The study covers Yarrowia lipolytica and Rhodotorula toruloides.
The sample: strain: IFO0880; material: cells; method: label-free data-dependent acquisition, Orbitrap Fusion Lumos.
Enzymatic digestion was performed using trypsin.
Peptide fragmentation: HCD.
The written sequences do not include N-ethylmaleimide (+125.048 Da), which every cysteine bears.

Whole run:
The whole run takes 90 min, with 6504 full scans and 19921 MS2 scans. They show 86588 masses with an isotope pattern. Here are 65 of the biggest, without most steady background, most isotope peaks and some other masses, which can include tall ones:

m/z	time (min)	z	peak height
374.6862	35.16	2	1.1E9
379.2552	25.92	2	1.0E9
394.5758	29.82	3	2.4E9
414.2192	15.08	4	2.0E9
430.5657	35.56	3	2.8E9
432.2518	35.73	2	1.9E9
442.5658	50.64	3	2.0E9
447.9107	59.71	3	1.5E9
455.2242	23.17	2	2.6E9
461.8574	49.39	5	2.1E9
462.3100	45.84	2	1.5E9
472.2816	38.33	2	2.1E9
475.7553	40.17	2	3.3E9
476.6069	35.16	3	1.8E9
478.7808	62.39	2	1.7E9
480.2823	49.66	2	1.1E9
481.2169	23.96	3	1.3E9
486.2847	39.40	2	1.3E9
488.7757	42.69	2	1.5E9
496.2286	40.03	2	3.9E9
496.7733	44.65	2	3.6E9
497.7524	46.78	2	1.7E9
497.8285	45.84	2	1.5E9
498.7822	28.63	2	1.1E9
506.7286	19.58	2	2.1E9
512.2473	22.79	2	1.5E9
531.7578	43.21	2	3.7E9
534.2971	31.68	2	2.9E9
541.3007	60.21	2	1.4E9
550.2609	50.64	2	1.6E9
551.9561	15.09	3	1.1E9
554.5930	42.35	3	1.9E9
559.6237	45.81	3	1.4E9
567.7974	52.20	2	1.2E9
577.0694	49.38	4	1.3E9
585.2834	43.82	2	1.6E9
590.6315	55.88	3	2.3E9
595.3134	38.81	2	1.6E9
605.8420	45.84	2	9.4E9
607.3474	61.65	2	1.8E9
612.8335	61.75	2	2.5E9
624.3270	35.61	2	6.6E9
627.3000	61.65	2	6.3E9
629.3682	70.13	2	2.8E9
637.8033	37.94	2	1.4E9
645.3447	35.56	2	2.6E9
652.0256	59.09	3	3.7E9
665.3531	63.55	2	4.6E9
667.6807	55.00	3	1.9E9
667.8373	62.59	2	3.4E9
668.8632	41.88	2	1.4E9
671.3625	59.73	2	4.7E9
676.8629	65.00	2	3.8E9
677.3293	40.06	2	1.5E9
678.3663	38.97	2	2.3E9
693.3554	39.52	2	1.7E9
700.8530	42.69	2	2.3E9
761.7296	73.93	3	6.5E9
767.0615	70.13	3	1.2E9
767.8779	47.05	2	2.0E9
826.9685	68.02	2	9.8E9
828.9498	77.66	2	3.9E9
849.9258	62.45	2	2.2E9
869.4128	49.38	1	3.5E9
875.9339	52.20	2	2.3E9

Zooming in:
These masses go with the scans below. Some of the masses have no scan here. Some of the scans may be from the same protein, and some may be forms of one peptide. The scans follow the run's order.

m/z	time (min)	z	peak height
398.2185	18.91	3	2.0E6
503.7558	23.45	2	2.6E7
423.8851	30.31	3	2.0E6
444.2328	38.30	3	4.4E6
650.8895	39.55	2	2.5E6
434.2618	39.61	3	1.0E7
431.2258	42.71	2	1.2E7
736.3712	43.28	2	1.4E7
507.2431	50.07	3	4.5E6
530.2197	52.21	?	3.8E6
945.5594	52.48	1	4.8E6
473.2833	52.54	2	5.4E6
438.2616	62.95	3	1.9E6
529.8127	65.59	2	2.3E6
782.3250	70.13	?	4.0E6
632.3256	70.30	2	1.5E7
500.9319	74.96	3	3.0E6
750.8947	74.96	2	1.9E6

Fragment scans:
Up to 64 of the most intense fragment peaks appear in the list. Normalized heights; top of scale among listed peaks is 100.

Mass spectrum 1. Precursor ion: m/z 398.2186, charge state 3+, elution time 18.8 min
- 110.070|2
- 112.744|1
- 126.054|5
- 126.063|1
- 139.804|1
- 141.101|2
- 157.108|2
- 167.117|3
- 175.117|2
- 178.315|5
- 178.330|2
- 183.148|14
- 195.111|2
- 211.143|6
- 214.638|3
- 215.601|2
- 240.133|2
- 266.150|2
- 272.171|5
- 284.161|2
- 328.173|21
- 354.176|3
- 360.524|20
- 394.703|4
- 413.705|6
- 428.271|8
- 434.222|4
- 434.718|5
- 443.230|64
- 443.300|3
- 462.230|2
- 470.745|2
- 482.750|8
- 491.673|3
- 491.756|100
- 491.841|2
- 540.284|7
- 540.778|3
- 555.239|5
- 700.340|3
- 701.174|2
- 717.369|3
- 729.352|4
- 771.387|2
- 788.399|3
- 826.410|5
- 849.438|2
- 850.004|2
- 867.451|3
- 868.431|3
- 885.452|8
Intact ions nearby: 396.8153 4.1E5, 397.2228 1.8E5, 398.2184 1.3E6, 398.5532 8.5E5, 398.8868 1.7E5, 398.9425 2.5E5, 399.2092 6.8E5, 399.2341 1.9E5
Explained peaks: y_9(2+) at 491.756, y_8(2+) at 443.230, y_9(3+) at 328.173, y_10(3+) at 360.524, a_2 at 183.148, y_8 at 885.452, y_9-18(2+) at 482.750, y_3 at 428.271, y_10(2+) at 540.284, b_2 at 211.143, y_2 at 272.171, y_8-17(2+) at 434.718, int. PPASSD at 555.239, y_8-18(2+) at 434.222, y_7(2+) at 394.703, y_3(2+) at 214.638, y_7 at 788.399, y_6 at 717.369, y_6-17 at 700.340, y_8-17 at 868.431, int. PP-28 at 167.117, y_8-18 at 867.451, y_1-18 at 157.108, int. PP at 195.111, y_1 at 175.117, int. PPA at 266.150
Proposed sequence: LPPPASSDRPR (confidence 0.99)
From: Uncharacterized protein (FGENESH: predicted gene_17.148, A0A0K3CP77)

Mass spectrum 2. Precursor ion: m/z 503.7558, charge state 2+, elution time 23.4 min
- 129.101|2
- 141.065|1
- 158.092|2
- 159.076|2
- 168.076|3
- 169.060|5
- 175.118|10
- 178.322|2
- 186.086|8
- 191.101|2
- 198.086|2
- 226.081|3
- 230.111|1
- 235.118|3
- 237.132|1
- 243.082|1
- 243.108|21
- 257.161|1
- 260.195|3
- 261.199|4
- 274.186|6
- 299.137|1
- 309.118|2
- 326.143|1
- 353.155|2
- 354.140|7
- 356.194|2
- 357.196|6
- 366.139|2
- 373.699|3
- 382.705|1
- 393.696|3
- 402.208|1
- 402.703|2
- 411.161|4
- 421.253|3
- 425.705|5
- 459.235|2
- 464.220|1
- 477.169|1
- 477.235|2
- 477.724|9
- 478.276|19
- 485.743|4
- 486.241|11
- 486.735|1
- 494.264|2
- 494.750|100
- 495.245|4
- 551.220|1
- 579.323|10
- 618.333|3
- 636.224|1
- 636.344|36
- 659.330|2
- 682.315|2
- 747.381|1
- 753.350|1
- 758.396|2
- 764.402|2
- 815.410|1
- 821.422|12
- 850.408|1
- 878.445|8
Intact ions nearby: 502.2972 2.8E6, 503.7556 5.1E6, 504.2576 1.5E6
Explained peaks: p-18(2+) at 494.750, y_6 at 636.344, b_3 at 243.108, y_4 at 478.276, y_8 at 821.422, y_1 at 175.118, y_5 at 579.323, y_9 at 878.445, b_2 at 186.086, b_4-17 at 354.140, y_2 at 274.186, b_2-17 at 169.060, b_5-17 at 411.161, p-17(2+) at 495.245, y_6-18 at 618.333, b_2-18 at 168.076, y_3 at 421.253, y_7-18(2+) at 373.699, b_3-17 at 226.081, y_8-17(2+) at 402.703, y_7 at 764.402, b_4-18 at 353.155, a_2 at 158.092, int. GT at 159.076, y_7-17 at 747.381, int. GT-18 at 141.065, y_8-18(2+) at 402.208, y_2-17 at 257.161, y_7(2+) at 382.705
Proposed sequence: QGGQGTGFVR (confidence 0.99)
From: BY PROTMAP: gi|472588188|gb|EMS25660.1| nucleoporin [Rhodosporidium toruloides NP11] gi|647395974|emb|CDR37945.1| RHTO0S03e01200g1_1 [Rhodosporidium toruloides] (FGENESH: predicted gene_8.77, A0A0K3CMG7)

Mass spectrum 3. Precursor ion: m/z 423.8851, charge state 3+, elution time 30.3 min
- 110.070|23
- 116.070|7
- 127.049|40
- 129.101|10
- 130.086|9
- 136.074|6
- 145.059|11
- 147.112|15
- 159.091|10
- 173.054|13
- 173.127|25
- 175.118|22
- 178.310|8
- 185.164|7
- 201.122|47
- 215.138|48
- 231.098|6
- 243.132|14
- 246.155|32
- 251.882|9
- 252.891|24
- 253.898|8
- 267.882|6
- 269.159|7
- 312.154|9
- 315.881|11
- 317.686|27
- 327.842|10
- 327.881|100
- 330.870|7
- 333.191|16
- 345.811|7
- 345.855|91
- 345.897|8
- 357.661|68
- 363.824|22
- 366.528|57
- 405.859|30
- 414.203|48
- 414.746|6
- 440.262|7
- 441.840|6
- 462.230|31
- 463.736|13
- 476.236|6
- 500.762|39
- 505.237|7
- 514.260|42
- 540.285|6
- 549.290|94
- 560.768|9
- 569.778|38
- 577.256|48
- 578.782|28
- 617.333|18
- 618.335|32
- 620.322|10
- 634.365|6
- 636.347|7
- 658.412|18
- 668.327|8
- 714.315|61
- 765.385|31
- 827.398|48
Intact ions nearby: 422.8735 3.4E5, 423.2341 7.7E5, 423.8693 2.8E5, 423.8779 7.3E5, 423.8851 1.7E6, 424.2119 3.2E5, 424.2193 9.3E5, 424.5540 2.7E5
Explained peaks: y_6(2+) at 357.661, y_6 at 714.315, y_7(2+) at 414.203, a_2 at 215.138, y_7 at 827.398, y_5 at 577.256, y_9(2+) at 514.260, y_10-18(2+) at 569.778, y_2 at 246.155, y_4 at 462.230, y_10(2+) at 578.782, imm. H at 110.070, y_1 at 175.118, b_2 at 243.132, y_8(2+) at 463.736
Proposed sequence: LETVLHDSEAR (confidence 0.99)
From: Cell wall surface anchor family protein (FGENESH: predicted gene_7.376, A0A0K3CI00)

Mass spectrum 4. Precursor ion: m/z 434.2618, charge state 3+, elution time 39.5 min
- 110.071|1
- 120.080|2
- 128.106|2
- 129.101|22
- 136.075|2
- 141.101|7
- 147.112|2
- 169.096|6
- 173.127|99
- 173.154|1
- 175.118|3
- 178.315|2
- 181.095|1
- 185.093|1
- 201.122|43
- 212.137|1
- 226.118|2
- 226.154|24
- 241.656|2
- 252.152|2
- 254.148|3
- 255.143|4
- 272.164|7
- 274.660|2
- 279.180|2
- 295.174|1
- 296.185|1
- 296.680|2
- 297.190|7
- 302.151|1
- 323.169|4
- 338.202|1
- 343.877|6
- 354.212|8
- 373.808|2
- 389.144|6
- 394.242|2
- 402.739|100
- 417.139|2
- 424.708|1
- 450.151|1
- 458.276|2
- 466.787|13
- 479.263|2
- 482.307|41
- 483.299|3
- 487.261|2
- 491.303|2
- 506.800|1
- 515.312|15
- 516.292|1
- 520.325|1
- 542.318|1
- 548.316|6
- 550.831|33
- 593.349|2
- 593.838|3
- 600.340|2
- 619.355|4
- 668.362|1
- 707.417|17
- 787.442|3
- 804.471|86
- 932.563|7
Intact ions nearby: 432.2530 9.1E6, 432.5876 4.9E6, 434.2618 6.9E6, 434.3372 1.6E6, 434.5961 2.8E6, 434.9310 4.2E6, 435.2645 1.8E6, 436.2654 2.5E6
Explained peaks: y_7(2+) at 402.739, a_2 at 173.127, y_7 at 804.471, b_2 at 201.122, y_4 at 482.307, y_10(2+) at 550.831, int. PK at 226.154, y_6 at 707.417, y_8(2+) at 466.787, y_6(2+) at 354.212, y_8 at 932.563, int. AP-28 at 141.101, int. APK at 297.190, int. AP at 169.096, y_9(3+) at 343.877, int. PKPPQ at 548.316, y_2-17 at 255.143, int. PPQ at 323.169, y_1 at 175.118, b_3-18 at 254.148, y_7-17 at 787.442, int. PQ at 226.118, y_4(2+) at 241.656, y_8-17(2+) at 458.276, int. APKP at 394.242, y_10-17(2+) at 542.318
Proposed sequence: SLAPKPPQPLPR (confidence 0.99)
From: BY PROTMAP: gi|472588188|gb|EMS25660.1| nucleoporin [Rhodosporidium toruloides NP11] gi|647395974|emb|CDR37945.1| RHTO0S03e01200g1_1 [Rhodosporidium toruloides] (FGENESH: predicted gene_8.77, A0A0K3CMG7)

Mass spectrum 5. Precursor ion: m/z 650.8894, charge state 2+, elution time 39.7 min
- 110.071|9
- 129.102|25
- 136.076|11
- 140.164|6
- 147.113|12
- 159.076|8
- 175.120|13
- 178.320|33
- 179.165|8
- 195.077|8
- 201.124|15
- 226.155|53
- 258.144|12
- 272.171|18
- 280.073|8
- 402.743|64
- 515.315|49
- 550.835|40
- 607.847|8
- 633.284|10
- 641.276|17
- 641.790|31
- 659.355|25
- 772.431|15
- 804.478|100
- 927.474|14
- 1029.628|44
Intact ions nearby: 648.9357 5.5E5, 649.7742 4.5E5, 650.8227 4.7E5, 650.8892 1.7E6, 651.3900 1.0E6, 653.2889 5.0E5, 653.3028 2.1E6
Same neutral mass as scan 4, at another charge and at about the same time. Recurring here: scan 4's b_2, y_1, y_7, y_7(2+) and y_10(2+).
Explained peaks: y_7 at 804.478, y_7(2+) at 402.743, int. PK at 226.155, b_10(2+) at 515.315, b_10 at 1029.628, y_10(2+) at 550.835, y_2 at 272.171, b_2 at 201.124, y_1 at 175.120
Proposed sequence: SLAPKPPQPLPR (confidence 0.90)
From: BY PROTMAP: gi|472588188|gb|EMS25660.1| nucleoporin [Rhodosporidium toruloides NP11] gi|647395974|emb|CDR37945.1| RHTO0S03e01200g1_1 [Rhodosporidium toruloides] (FGENESH: predicted gene_8.77, A0A0K3CMG7)

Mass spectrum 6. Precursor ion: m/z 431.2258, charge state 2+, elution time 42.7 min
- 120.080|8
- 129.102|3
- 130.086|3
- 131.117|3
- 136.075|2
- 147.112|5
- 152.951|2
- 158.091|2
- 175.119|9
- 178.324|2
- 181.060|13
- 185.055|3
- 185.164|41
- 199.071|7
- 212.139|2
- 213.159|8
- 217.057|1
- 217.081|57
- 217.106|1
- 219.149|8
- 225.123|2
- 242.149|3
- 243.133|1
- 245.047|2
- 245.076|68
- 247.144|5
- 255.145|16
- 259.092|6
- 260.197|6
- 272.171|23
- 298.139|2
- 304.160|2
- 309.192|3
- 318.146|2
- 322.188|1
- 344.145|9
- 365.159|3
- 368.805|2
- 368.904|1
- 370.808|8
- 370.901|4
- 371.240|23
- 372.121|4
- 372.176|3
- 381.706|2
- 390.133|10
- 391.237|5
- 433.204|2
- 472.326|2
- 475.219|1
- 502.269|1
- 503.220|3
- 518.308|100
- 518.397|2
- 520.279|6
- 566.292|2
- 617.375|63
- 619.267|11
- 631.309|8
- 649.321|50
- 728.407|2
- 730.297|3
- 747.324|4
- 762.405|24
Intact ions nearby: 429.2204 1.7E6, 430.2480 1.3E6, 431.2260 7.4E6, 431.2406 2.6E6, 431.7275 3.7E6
Explained peaks: y_4 at 518.308, b_2 at 245.076, y_5 at 617.375, a_2 at 217.081, y_3 at 371.240, y_2 at 272.171, y_2-17 at 255.145, y_1 at 175.119, b_3 at 344.145, int. VF-28 at 219.149, imm. F at 120.080, int. VF at 247.144, y_5(2+) at 309.192, y_6-18 at 728.407, y_1-17 at 158.091
Proposed sequence: DEVFVPR (confidence 0.80)
From: BY PROTMAP: gi|472580437|gb|EMS18237.1| delta-12 fatty acid desaturase [Rhodosporidium toruloides NP11] gi|647395144|emb|CDR36347.1| RHTO0S02e00760g1_1 [Rhodosporidium toruloides] (FGENESH: predicted gene_1.422, A0A0K3CBP2), if the peptide is right

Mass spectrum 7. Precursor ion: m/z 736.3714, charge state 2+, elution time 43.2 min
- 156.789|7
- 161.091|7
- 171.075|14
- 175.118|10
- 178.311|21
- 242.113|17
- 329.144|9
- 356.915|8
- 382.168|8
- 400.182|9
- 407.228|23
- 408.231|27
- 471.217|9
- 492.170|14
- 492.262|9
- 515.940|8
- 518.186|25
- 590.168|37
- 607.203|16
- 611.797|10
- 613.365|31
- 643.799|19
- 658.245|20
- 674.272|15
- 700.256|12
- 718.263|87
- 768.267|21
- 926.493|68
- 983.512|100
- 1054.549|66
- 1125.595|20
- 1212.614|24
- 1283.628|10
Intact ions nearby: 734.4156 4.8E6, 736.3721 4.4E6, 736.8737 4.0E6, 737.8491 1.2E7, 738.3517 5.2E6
Explained peaks: y_9 at 983.512, y_8 at 926.493, y_10 at 1054.549, y_5 at 613.365, y_12 at 1212.614, y_11 at 1125.595, b_3-18 at 242.113, b_2-18 at 171.075, y_1 at 175.118, b_5-18 at 400.182, b_6-18 at 471.217, b_4-18 at 329.144, y_9(2+) at 492.262, a_2 at 161.091
Proposed sequence: TSASAAGPSEPLLDR (confidence 0.99)
From: BY PROTMAP: gi|472584121|gb|EMS21727.1| protein of Uncharacterized protein family, YAP/Alf4/glomulin [Rhodosporidium toruloides NP11] gi|647394555|emb|CDR35786.1| RHTO0S01e07074g1_1 [Rhodosporidium... (FGENESH: predicted gene_10.50, A0A0K3CKZ1)

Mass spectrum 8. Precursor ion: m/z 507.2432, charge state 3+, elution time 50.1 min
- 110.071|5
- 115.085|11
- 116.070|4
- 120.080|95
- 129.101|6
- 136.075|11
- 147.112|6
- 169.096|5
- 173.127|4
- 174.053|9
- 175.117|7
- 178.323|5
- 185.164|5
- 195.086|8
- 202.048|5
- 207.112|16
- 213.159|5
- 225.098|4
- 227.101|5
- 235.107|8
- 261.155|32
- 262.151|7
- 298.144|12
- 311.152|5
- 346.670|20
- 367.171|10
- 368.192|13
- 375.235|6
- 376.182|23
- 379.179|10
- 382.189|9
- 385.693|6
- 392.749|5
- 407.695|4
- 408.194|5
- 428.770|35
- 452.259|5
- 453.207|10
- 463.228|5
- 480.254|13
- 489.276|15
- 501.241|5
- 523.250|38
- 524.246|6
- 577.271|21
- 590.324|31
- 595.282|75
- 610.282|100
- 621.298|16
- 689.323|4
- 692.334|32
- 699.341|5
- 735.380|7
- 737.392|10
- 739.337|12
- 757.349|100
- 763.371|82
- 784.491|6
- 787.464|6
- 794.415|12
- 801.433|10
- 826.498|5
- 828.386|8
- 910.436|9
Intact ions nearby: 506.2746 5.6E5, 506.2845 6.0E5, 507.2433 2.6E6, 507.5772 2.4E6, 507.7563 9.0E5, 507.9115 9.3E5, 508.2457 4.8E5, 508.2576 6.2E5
Explained peaks: y_7 at 757.349, y_6 at 610.282, imm. F at 120.080, b_8 at 763.371, b_6 at 595.282, y_5 at 523.250, b_7 at 692.334, y_3 at 261.155, y_4 at 376.182, b_7(2+) at 346.670, int. FS-28 at 207.112, b_5 at 480.254, b_6(2+) at 298.144, y_7-18 at 739.337, a_2 at 115.085, y_7(2+) at 379.179, int. SHID at 453.207, b_4 at 367.171, b_8(2+) at 382.189, b_9 at 910.436, y_8 at 828.386, int. FS at 235.107, a_8 at 735.380, y_1-18 at 129.101, y_1 at 147.112, p-18(3+) at 501.241, y_9(2+) at 463.228, imm. H at 110.071, int. PA at 169.096, a_5 at 452.259, int. SH at 225.098, y_13(2+) at 689.323
Proposed sequence: AASHIDPAFSFDGGK (confidence 0.99)
From: BY PROTMAP: gi|472580437|gb|EMS18237.1| delta-12 fatty acid desaturase [Rhodosporidium toruloides NP11] gi|647395144|emb|CDR36347.1| RHTO0S02e00760g1_1 [Rhodosporidium toruloides] (FGENESH: predicted gene_1.422, A0A0K3CBP2)

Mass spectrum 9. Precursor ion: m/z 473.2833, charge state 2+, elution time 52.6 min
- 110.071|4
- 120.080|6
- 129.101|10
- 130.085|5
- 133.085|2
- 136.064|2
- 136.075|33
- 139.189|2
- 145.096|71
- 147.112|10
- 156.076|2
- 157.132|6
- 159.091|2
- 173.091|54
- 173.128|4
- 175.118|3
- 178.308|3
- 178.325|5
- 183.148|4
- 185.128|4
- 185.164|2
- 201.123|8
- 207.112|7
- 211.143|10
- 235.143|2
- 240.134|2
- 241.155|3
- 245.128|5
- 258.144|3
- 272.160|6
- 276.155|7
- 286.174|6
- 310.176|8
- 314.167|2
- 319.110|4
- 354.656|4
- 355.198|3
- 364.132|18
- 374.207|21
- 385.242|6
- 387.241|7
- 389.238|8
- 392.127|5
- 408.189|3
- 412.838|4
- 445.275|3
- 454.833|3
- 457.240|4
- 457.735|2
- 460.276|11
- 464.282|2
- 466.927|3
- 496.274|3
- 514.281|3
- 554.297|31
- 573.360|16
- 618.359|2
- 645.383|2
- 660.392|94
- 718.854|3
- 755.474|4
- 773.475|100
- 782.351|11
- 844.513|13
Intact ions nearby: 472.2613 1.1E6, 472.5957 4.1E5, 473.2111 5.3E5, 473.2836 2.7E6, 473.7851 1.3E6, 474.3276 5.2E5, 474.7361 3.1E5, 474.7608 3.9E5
Explained peaks: y_7 at 773.475, y_6 at 660.392, a_2 at 145.096, b_2 at 173.091, y_5 at 573.360, y_8 at 844.513, y_4 at 460.276, y_1 at 147.112, y_1-18 at 129.101, y_3 at 389.238, int. IS at 201.123, y_2 at 276.155, y_7(2+) at 387.241, int. AISL at 385.242, int. AIS at 272.160, b_3 at 286.174, int. AI-28 at 157.132, y_1-17 at 130.085, int. AI at 185.128, int. IS-28 at 173.128, b_4-18 at 355.198, y_2-18 at 258.144, p-18(2+) at 464.282
Proposed sequence: TAISLALEK (confidence 0.99)
From: BY PROTMAP: gi|472588188|gb|EMS25660.1| nucleoporin [Rhodosporidium toruloides NP11] gi|647395974|emb|CDR37945.1| RHTO0S03e01200g1_1 [Rhodosporidium toruloides] (FGENESH: predicted gene_8.77, A0A0K3CMG7)

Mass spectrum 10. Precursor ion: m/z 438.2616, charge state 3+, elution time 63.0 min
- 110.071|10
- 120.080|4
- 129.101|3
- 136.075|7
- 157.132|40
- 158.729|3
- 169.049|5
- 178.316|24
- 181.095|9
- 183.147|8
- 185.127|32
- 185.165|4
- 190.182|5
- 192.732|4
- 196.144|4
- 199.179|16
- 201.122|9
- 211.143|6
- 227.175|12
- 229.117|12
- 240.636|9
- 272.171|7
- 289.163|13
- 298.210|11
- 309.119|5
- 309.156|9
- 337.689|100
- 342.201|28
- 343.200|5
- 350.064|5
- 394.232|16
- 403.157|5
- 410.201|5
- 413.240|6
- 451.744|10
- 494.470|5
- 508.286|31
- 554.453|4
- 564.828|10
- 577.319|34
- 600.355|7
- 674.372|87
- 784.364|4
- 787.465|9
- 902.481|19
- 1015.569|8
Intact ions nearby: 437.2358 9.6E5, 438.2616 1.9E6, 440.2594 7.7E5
Explained peaks: y_6(2+) at 337.689, y_6 at 674.372, a_2 at 157.132, y_5 at 577.319, b_2 at 185.127, y_9(2+) at 508.286, int. ILD at 342.201, y_8 at 902.481, int. IL-28 at 199.179, y_7(2+) at 394.232, y_5(2+) at 289.163, int. LD at 229.117, int. IL at 227.175, b_3 at 298.210, y_10(2+) at 564.828, y_8(2+) at 451.744, imm. H at 110.071, int. LD-28 at 201.122, y_4(2+) at 240.636, y_9 at 1015.569, int. LP-28 at 183.147, y_2 at 272.171, int. AILD at 413.240, int. LP at 211.143
Proposed sequence: LAILDLPPHAPR (confidence 0.99)
From: BY PROTMAP: gi|472584205|gb|EMS21811.1| GMP synthase [Rhodosporidium toruloides NP11] gi|647394469|emb|CDR35699.1| RHTO0S01e05160g1_1 [Rhodosporidium toruloides] (FGENESH: predicted gene_10.130, A0A0K3CL65)

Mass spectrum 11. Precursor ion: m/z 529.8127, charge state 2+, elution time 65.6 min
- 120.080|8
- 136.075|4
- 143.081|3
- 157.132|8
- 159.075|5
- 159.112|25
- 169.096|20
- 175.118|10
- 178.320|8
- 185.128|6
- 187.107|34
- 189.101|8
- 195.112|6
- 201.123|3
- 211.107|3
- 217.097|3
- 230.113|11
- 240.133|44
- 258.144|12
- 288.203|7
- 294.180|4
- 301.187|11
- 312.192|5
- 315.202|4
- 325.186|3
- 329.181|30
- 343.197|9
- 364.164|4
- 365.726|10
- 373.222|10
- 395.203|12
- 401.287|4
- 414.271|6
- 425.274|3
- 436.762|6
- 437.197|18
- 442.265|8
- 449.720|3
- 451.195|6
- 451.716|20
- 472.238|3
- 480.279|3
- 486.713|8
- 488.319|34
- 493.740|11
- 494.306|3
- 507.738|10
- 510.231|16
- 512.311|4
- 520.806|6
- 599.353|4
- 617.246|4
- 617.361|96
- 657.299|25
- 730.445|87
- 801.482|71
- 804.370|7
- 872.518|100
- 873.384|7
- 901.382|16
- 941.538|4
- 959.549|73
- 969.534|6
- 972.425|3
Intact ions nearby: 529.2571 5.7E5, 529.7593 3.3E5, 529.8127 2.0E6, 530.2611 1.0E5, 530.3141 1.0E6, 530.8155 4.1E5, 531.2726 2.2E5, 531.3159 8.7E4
Explained peaks: y_8 at 872.518, y_5 at 617.361, y_6 at 730.445, y_9 at 959.549, y_7 at 801.482, b_3-18 at 240.133, b_2 at 187.107, y_4 at 488.319, b_4 at 329.181, a_2 at 159.112, b_2-18 at 169.096, b_3 at 258.144, a_4 at 301.187, int. SAA at 230.113, y_1 at 175.118, y_6(2+) at 365.726, int. SAAI at 343.197, b_5 at 442.265, int. AI-28 at 157.132, y_2 at 288.203, p-18(2+) at 520.806, y_8(2+) at 436.762, a_5 at 414.271, int. AI at 185.128, int. SA at 159.075, y_3 at 401.287, y_9-18 at 941.538, y_5-18 at 599.353, y_9(2+) at 480.279, int. AA at 143.081, int. SL at 201.123
Proposed sequence: VSAAIESLLR (confidence 0.99)
From: BY PROTMAP: gi|472588188|gb|EMS25660.1| nucleoporin [Rhodosporidium toruloides NP11] gi|647395974|emb|CDR37945.1| RHTO0S03e01200g1_1 [Rhodosporidium toruloides] (FGENESH: predicted gene_8.77, A0A0K3CMG7)

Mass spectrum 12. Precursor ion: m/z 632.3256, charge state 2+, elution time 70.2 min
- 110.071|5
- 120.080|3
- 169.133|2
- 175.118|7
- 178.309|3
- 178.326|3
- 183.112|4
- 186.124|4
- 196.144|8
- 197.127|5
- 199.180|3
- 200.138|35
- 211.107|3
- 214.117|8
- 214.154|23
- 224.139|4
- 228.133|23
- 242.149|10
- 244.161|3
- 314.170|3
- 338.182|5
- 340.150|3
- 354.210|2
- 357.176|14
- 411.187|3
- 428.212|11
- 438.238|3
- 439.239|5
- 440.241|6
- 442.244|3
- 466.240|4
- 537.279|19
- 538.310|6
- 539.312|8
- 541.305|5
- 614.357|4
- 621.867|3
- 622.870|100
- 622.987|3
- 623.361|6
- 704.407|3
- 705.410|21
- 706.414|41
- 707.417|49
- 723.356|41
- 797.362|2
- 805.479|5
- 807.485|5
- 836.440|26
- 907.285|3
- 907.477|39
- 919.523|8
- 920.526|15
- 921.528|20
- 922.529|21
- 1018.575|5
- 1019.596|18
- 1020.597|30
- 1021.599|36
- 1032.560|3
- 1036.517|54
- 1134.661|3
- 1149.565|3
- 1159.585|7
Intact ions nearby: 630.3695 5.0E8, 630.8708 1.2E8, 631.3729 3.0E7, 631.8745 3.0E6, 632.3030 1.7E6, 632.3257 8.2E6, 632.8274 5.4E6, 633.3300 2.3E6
Explained peaks: y_8 at 1036.517, y_5 at 723.356, y_7 at 907.477, a_2 at 200.138, y_6 at 836.440, b_2 at 228.133, y_4 at 537.279, b_3 at 357.176, b_4 at 428.212, y_1 at 175.118, y_2 at 338.182, y_3 at 466.240, b_2-17 at 211.107, b_3-17 at 340.150, int. LEA at 314.170, b_4-17 at 411.187, int. ALWA at 442.244
Proposed sequence: NLEALWAQYR (confidence 0.99)
From: Defective in cullin neddylation protein (FGENESH: predicted gene_13.166, A0A0K3CPU2)

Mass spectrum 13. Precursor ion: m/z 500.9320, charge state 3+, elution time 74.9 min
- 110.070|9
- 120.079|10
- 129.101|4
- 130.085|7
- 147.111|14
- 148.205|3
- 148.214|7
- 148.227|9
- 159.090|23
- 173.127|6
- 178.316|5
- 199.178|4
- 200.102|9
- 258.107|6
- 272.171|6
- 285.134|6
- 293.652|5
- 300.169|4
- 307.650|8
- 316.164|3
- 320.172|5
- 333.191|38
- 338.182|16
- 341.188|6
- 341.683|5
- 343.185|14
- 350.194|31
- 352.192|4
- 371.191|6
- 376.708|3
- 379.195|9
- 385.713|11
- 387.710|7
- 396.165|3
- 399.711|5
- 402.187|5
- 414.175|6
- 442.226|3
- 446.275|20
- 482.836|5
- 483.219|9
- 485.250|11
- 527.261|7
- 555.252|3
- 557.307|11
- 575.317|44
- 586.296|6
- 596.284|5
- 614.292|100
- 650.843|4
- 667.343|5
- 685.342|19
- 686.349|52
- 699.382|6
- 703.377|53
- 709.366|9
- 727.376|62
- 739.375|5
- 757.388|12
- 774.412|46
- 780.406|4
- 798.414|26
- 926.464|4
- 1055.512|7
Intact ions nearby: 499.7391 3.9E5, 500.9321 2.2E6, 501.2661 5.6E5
Explained peaks: b_5 at 614.292, b_6 at 727.376, y_5 at 703.377, y_5-17 at 686.349, y_6 at 774.412, y_4 at 575.317, y_2 at 333.191, b_7 at 798.414, imm. W at 159.090, y_3 at 446.275, b_3 at 338.182, y_1 at 147.111, y_5-18(2+) at 343.185, y_6-17 at 757.388, y_4-18 at 557.307, b_4 at 485.250, imm. F at 120.079, imm. H at 110.070, y_6-17(2+) at 379.195, int. AQ at 200.102, b_6-18 at 709.366, b_5(2+) at 307.650, y_1-17 at 130.085, int. LHFE at 527.261, b_9 at 1055.512, y_6(2+) at 387.710, int. QEL at 371.191, a_5 at 586.296, int. HFE at 414.175, int. HF at 285.134, a_2 at 173.127, int. QE at 258.107, a_6 at 699.382, b_7(2+) at 399.711, b_3-18 at 320.172, b_5-18 at 596.284, b_8 at 926.464, y_10(2+) at 650.843, y_5(2+) at 352.192, b_7-18 at 780.406, y_1-18 at 129.101, int. LW at 300.169, int. EIAQ at 442.226, int. HFE-18 at 396.165, y_2-17 at 316.164
Proposed sequence: SLHFEIAQELWK (confidence 0.99)
From: Defective in cullin neddylation protein (FGENESH: predicted gene_13.166, A0A0K3CPU2)

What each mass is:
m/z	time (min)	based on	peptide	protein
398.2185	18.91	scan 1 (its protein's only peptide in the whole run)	LPPPASSDRPR	Uncharacterized protein (A0A0K3CP77) (rests on one peptide)
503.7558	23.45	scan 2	QGGQGTGFVR	BY PROTMAP: gi|472588188|gb|EMS25660.1| nucleoporin [Rhodosporidium toruloides NP11] gi|647395974|emb|CDR37945.1| RHTO0S03e01200g1_1 [Rhodosporidium toruloides] (A0A0K3CMG7)
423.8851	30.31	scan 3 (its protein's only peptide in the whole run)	LETVLHDSEAR	Cell wall surface anchor family protein (A0A0K3CI00) (rests on one peptide)
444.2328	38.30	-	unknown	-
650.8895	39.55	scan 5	SLAPKPPQPLPR	BY PROTMAP: gi|472588188|gb|EMS25660.1| nucleoporin [Rhodosporidium toruloides NP11] gi|647395974|emb|CDR37945.1| RHTO0S03e01200g1_1 [Rhodosporidium toruloides] (A0A0K3CMG7)
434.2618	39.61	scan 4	SLAPKPPQPLPR	BY PROTMAP: gi|472588188|gb|EMS25660.1| nucleoporin [Rhodosporidium toruloides NP11] gi|647395974|emb|CDR37945.1| RHTO0S03e01200g1_1 [Rhodosporidium toruloides] (A0A0K3CMG7)
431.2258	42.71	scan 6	DEVFVPR (uncertain)	BY PROTMAP: gi|472580437|gb|EMS18237.1| delta-12 fatty acid desaturase [Rhodosporidium toruloides NP11] gi|647395144|emb|CDR36347.1| RHTO0S02e00760g1_1 [Rhodosporidium toruloides] (A0A0K3CBP2), if the peptide is right
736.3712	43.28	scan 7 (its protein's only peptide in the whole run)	TSASAAGPSEPLLDR	BY PROTMAP: gi|472584121|gb|EMS21727.1| protein of Uncharacterized protein family, YAP/Alf4/glomulin [Rhodosporidium toruloides NP11] gi|647394555|emb|CDR35786.1| RHTO0S01e07074g1_1 [Rhodosporidium... (A0A0K3CKZ1) (rests on one peptide)
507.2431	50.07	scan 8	AASHIDPAFSFDGGK	BY PROTMAP: gi|472580437|gb|EMS18237.1| delta-12 fatty acid desaturase [Rhodosporidium toruloides NP11] gi|647395144|emb|CDR36347.1| RHTO0S02e00760g1_1 [Rhodosporidium toruloides] (A0A0K3CBP2)
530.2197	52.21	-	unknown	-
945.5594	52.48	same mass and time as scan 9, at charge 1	TAISLALEK	BY PROTMAP: gi|472588188|gb|EMS25660.1| nucleoporin [Rhodosporidium toruloides NP11] gi|647395974|emb|CDR37945.1| RHTO0S03e01200g1_1 [Rhodosporidium toruloides] (A0A0K3CMG7)
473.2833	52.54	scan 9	TAISLALEK	BY PROTMAP: gi|472588188|gb|EMS25660.1| nucleoporin [Rhodosporidium toruloides NP11] gi|647395974|emb|CDR37945.1| RHTO0S03e01200g1_1 [Rhodosporidium toruloides] (A0A0K3CMG7)
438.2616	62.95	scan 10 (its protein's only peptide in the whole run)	LAILDLPPHAPR	BY PROTMAP: gi|472584205|gb|EMS21811.1| GMP synthase [Rhodosporidium toruloides NP11] gi|647394469|emb|CDR35699.1| RHTO0S01e05160g1_1 [Rhodosporidium toruloides] (A0A0K3CL65) (rests on one peptide)
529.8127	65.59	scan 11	VSAAIESLLR	BY PROTMAP: gi|472588188|gb|EMS25660.1| nucleoporin [Rhodosporidium toruloides NP11] gi|647395974|emb|CDR37945.1| RHTO0S03e01200g1_1 [Rhodosporidium toruloides] (A0A0K3CMG7)
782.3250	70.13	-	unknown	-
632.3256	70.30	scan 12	NLEALWAQYR	Defective in cullin neddylation protein (A0A0K3CPU2)
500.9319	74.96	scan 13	SLHFEIAQELWK	Defective in cullin neddylation protein (A0A0K3CPU2)
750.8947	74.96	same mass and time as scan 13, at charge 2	SLHFEIAQELWK	Defective in cullin neddylation protein (A0A0K3CPU2)

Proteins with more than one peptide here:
- Scans 2, 4, 5, 9 and 11: 4 peptides of BY PROTMAP: gi|472588188|gb|EMS25660.1| nucleoporin [Rhodosporidium toruloides NP11] gi|647395974|emb|CDR37945.1| RHTO0S03e01200g1_1 [Rhodosporidium toruloides] (FGENESH: predicted gene_8.77, A0A0K3CMG7). These scans cover residues 1163-1183, 1539-1548 and 1949-1958 of its 2003 residues.
- Scans 12 and 13: 2 peptides of Defective in cullin neddylation protein (FGENESH: predicted gene_13.166, A0A0K3CPU2). These scans cover residues 86-95 and 194-205 of its 280 residues.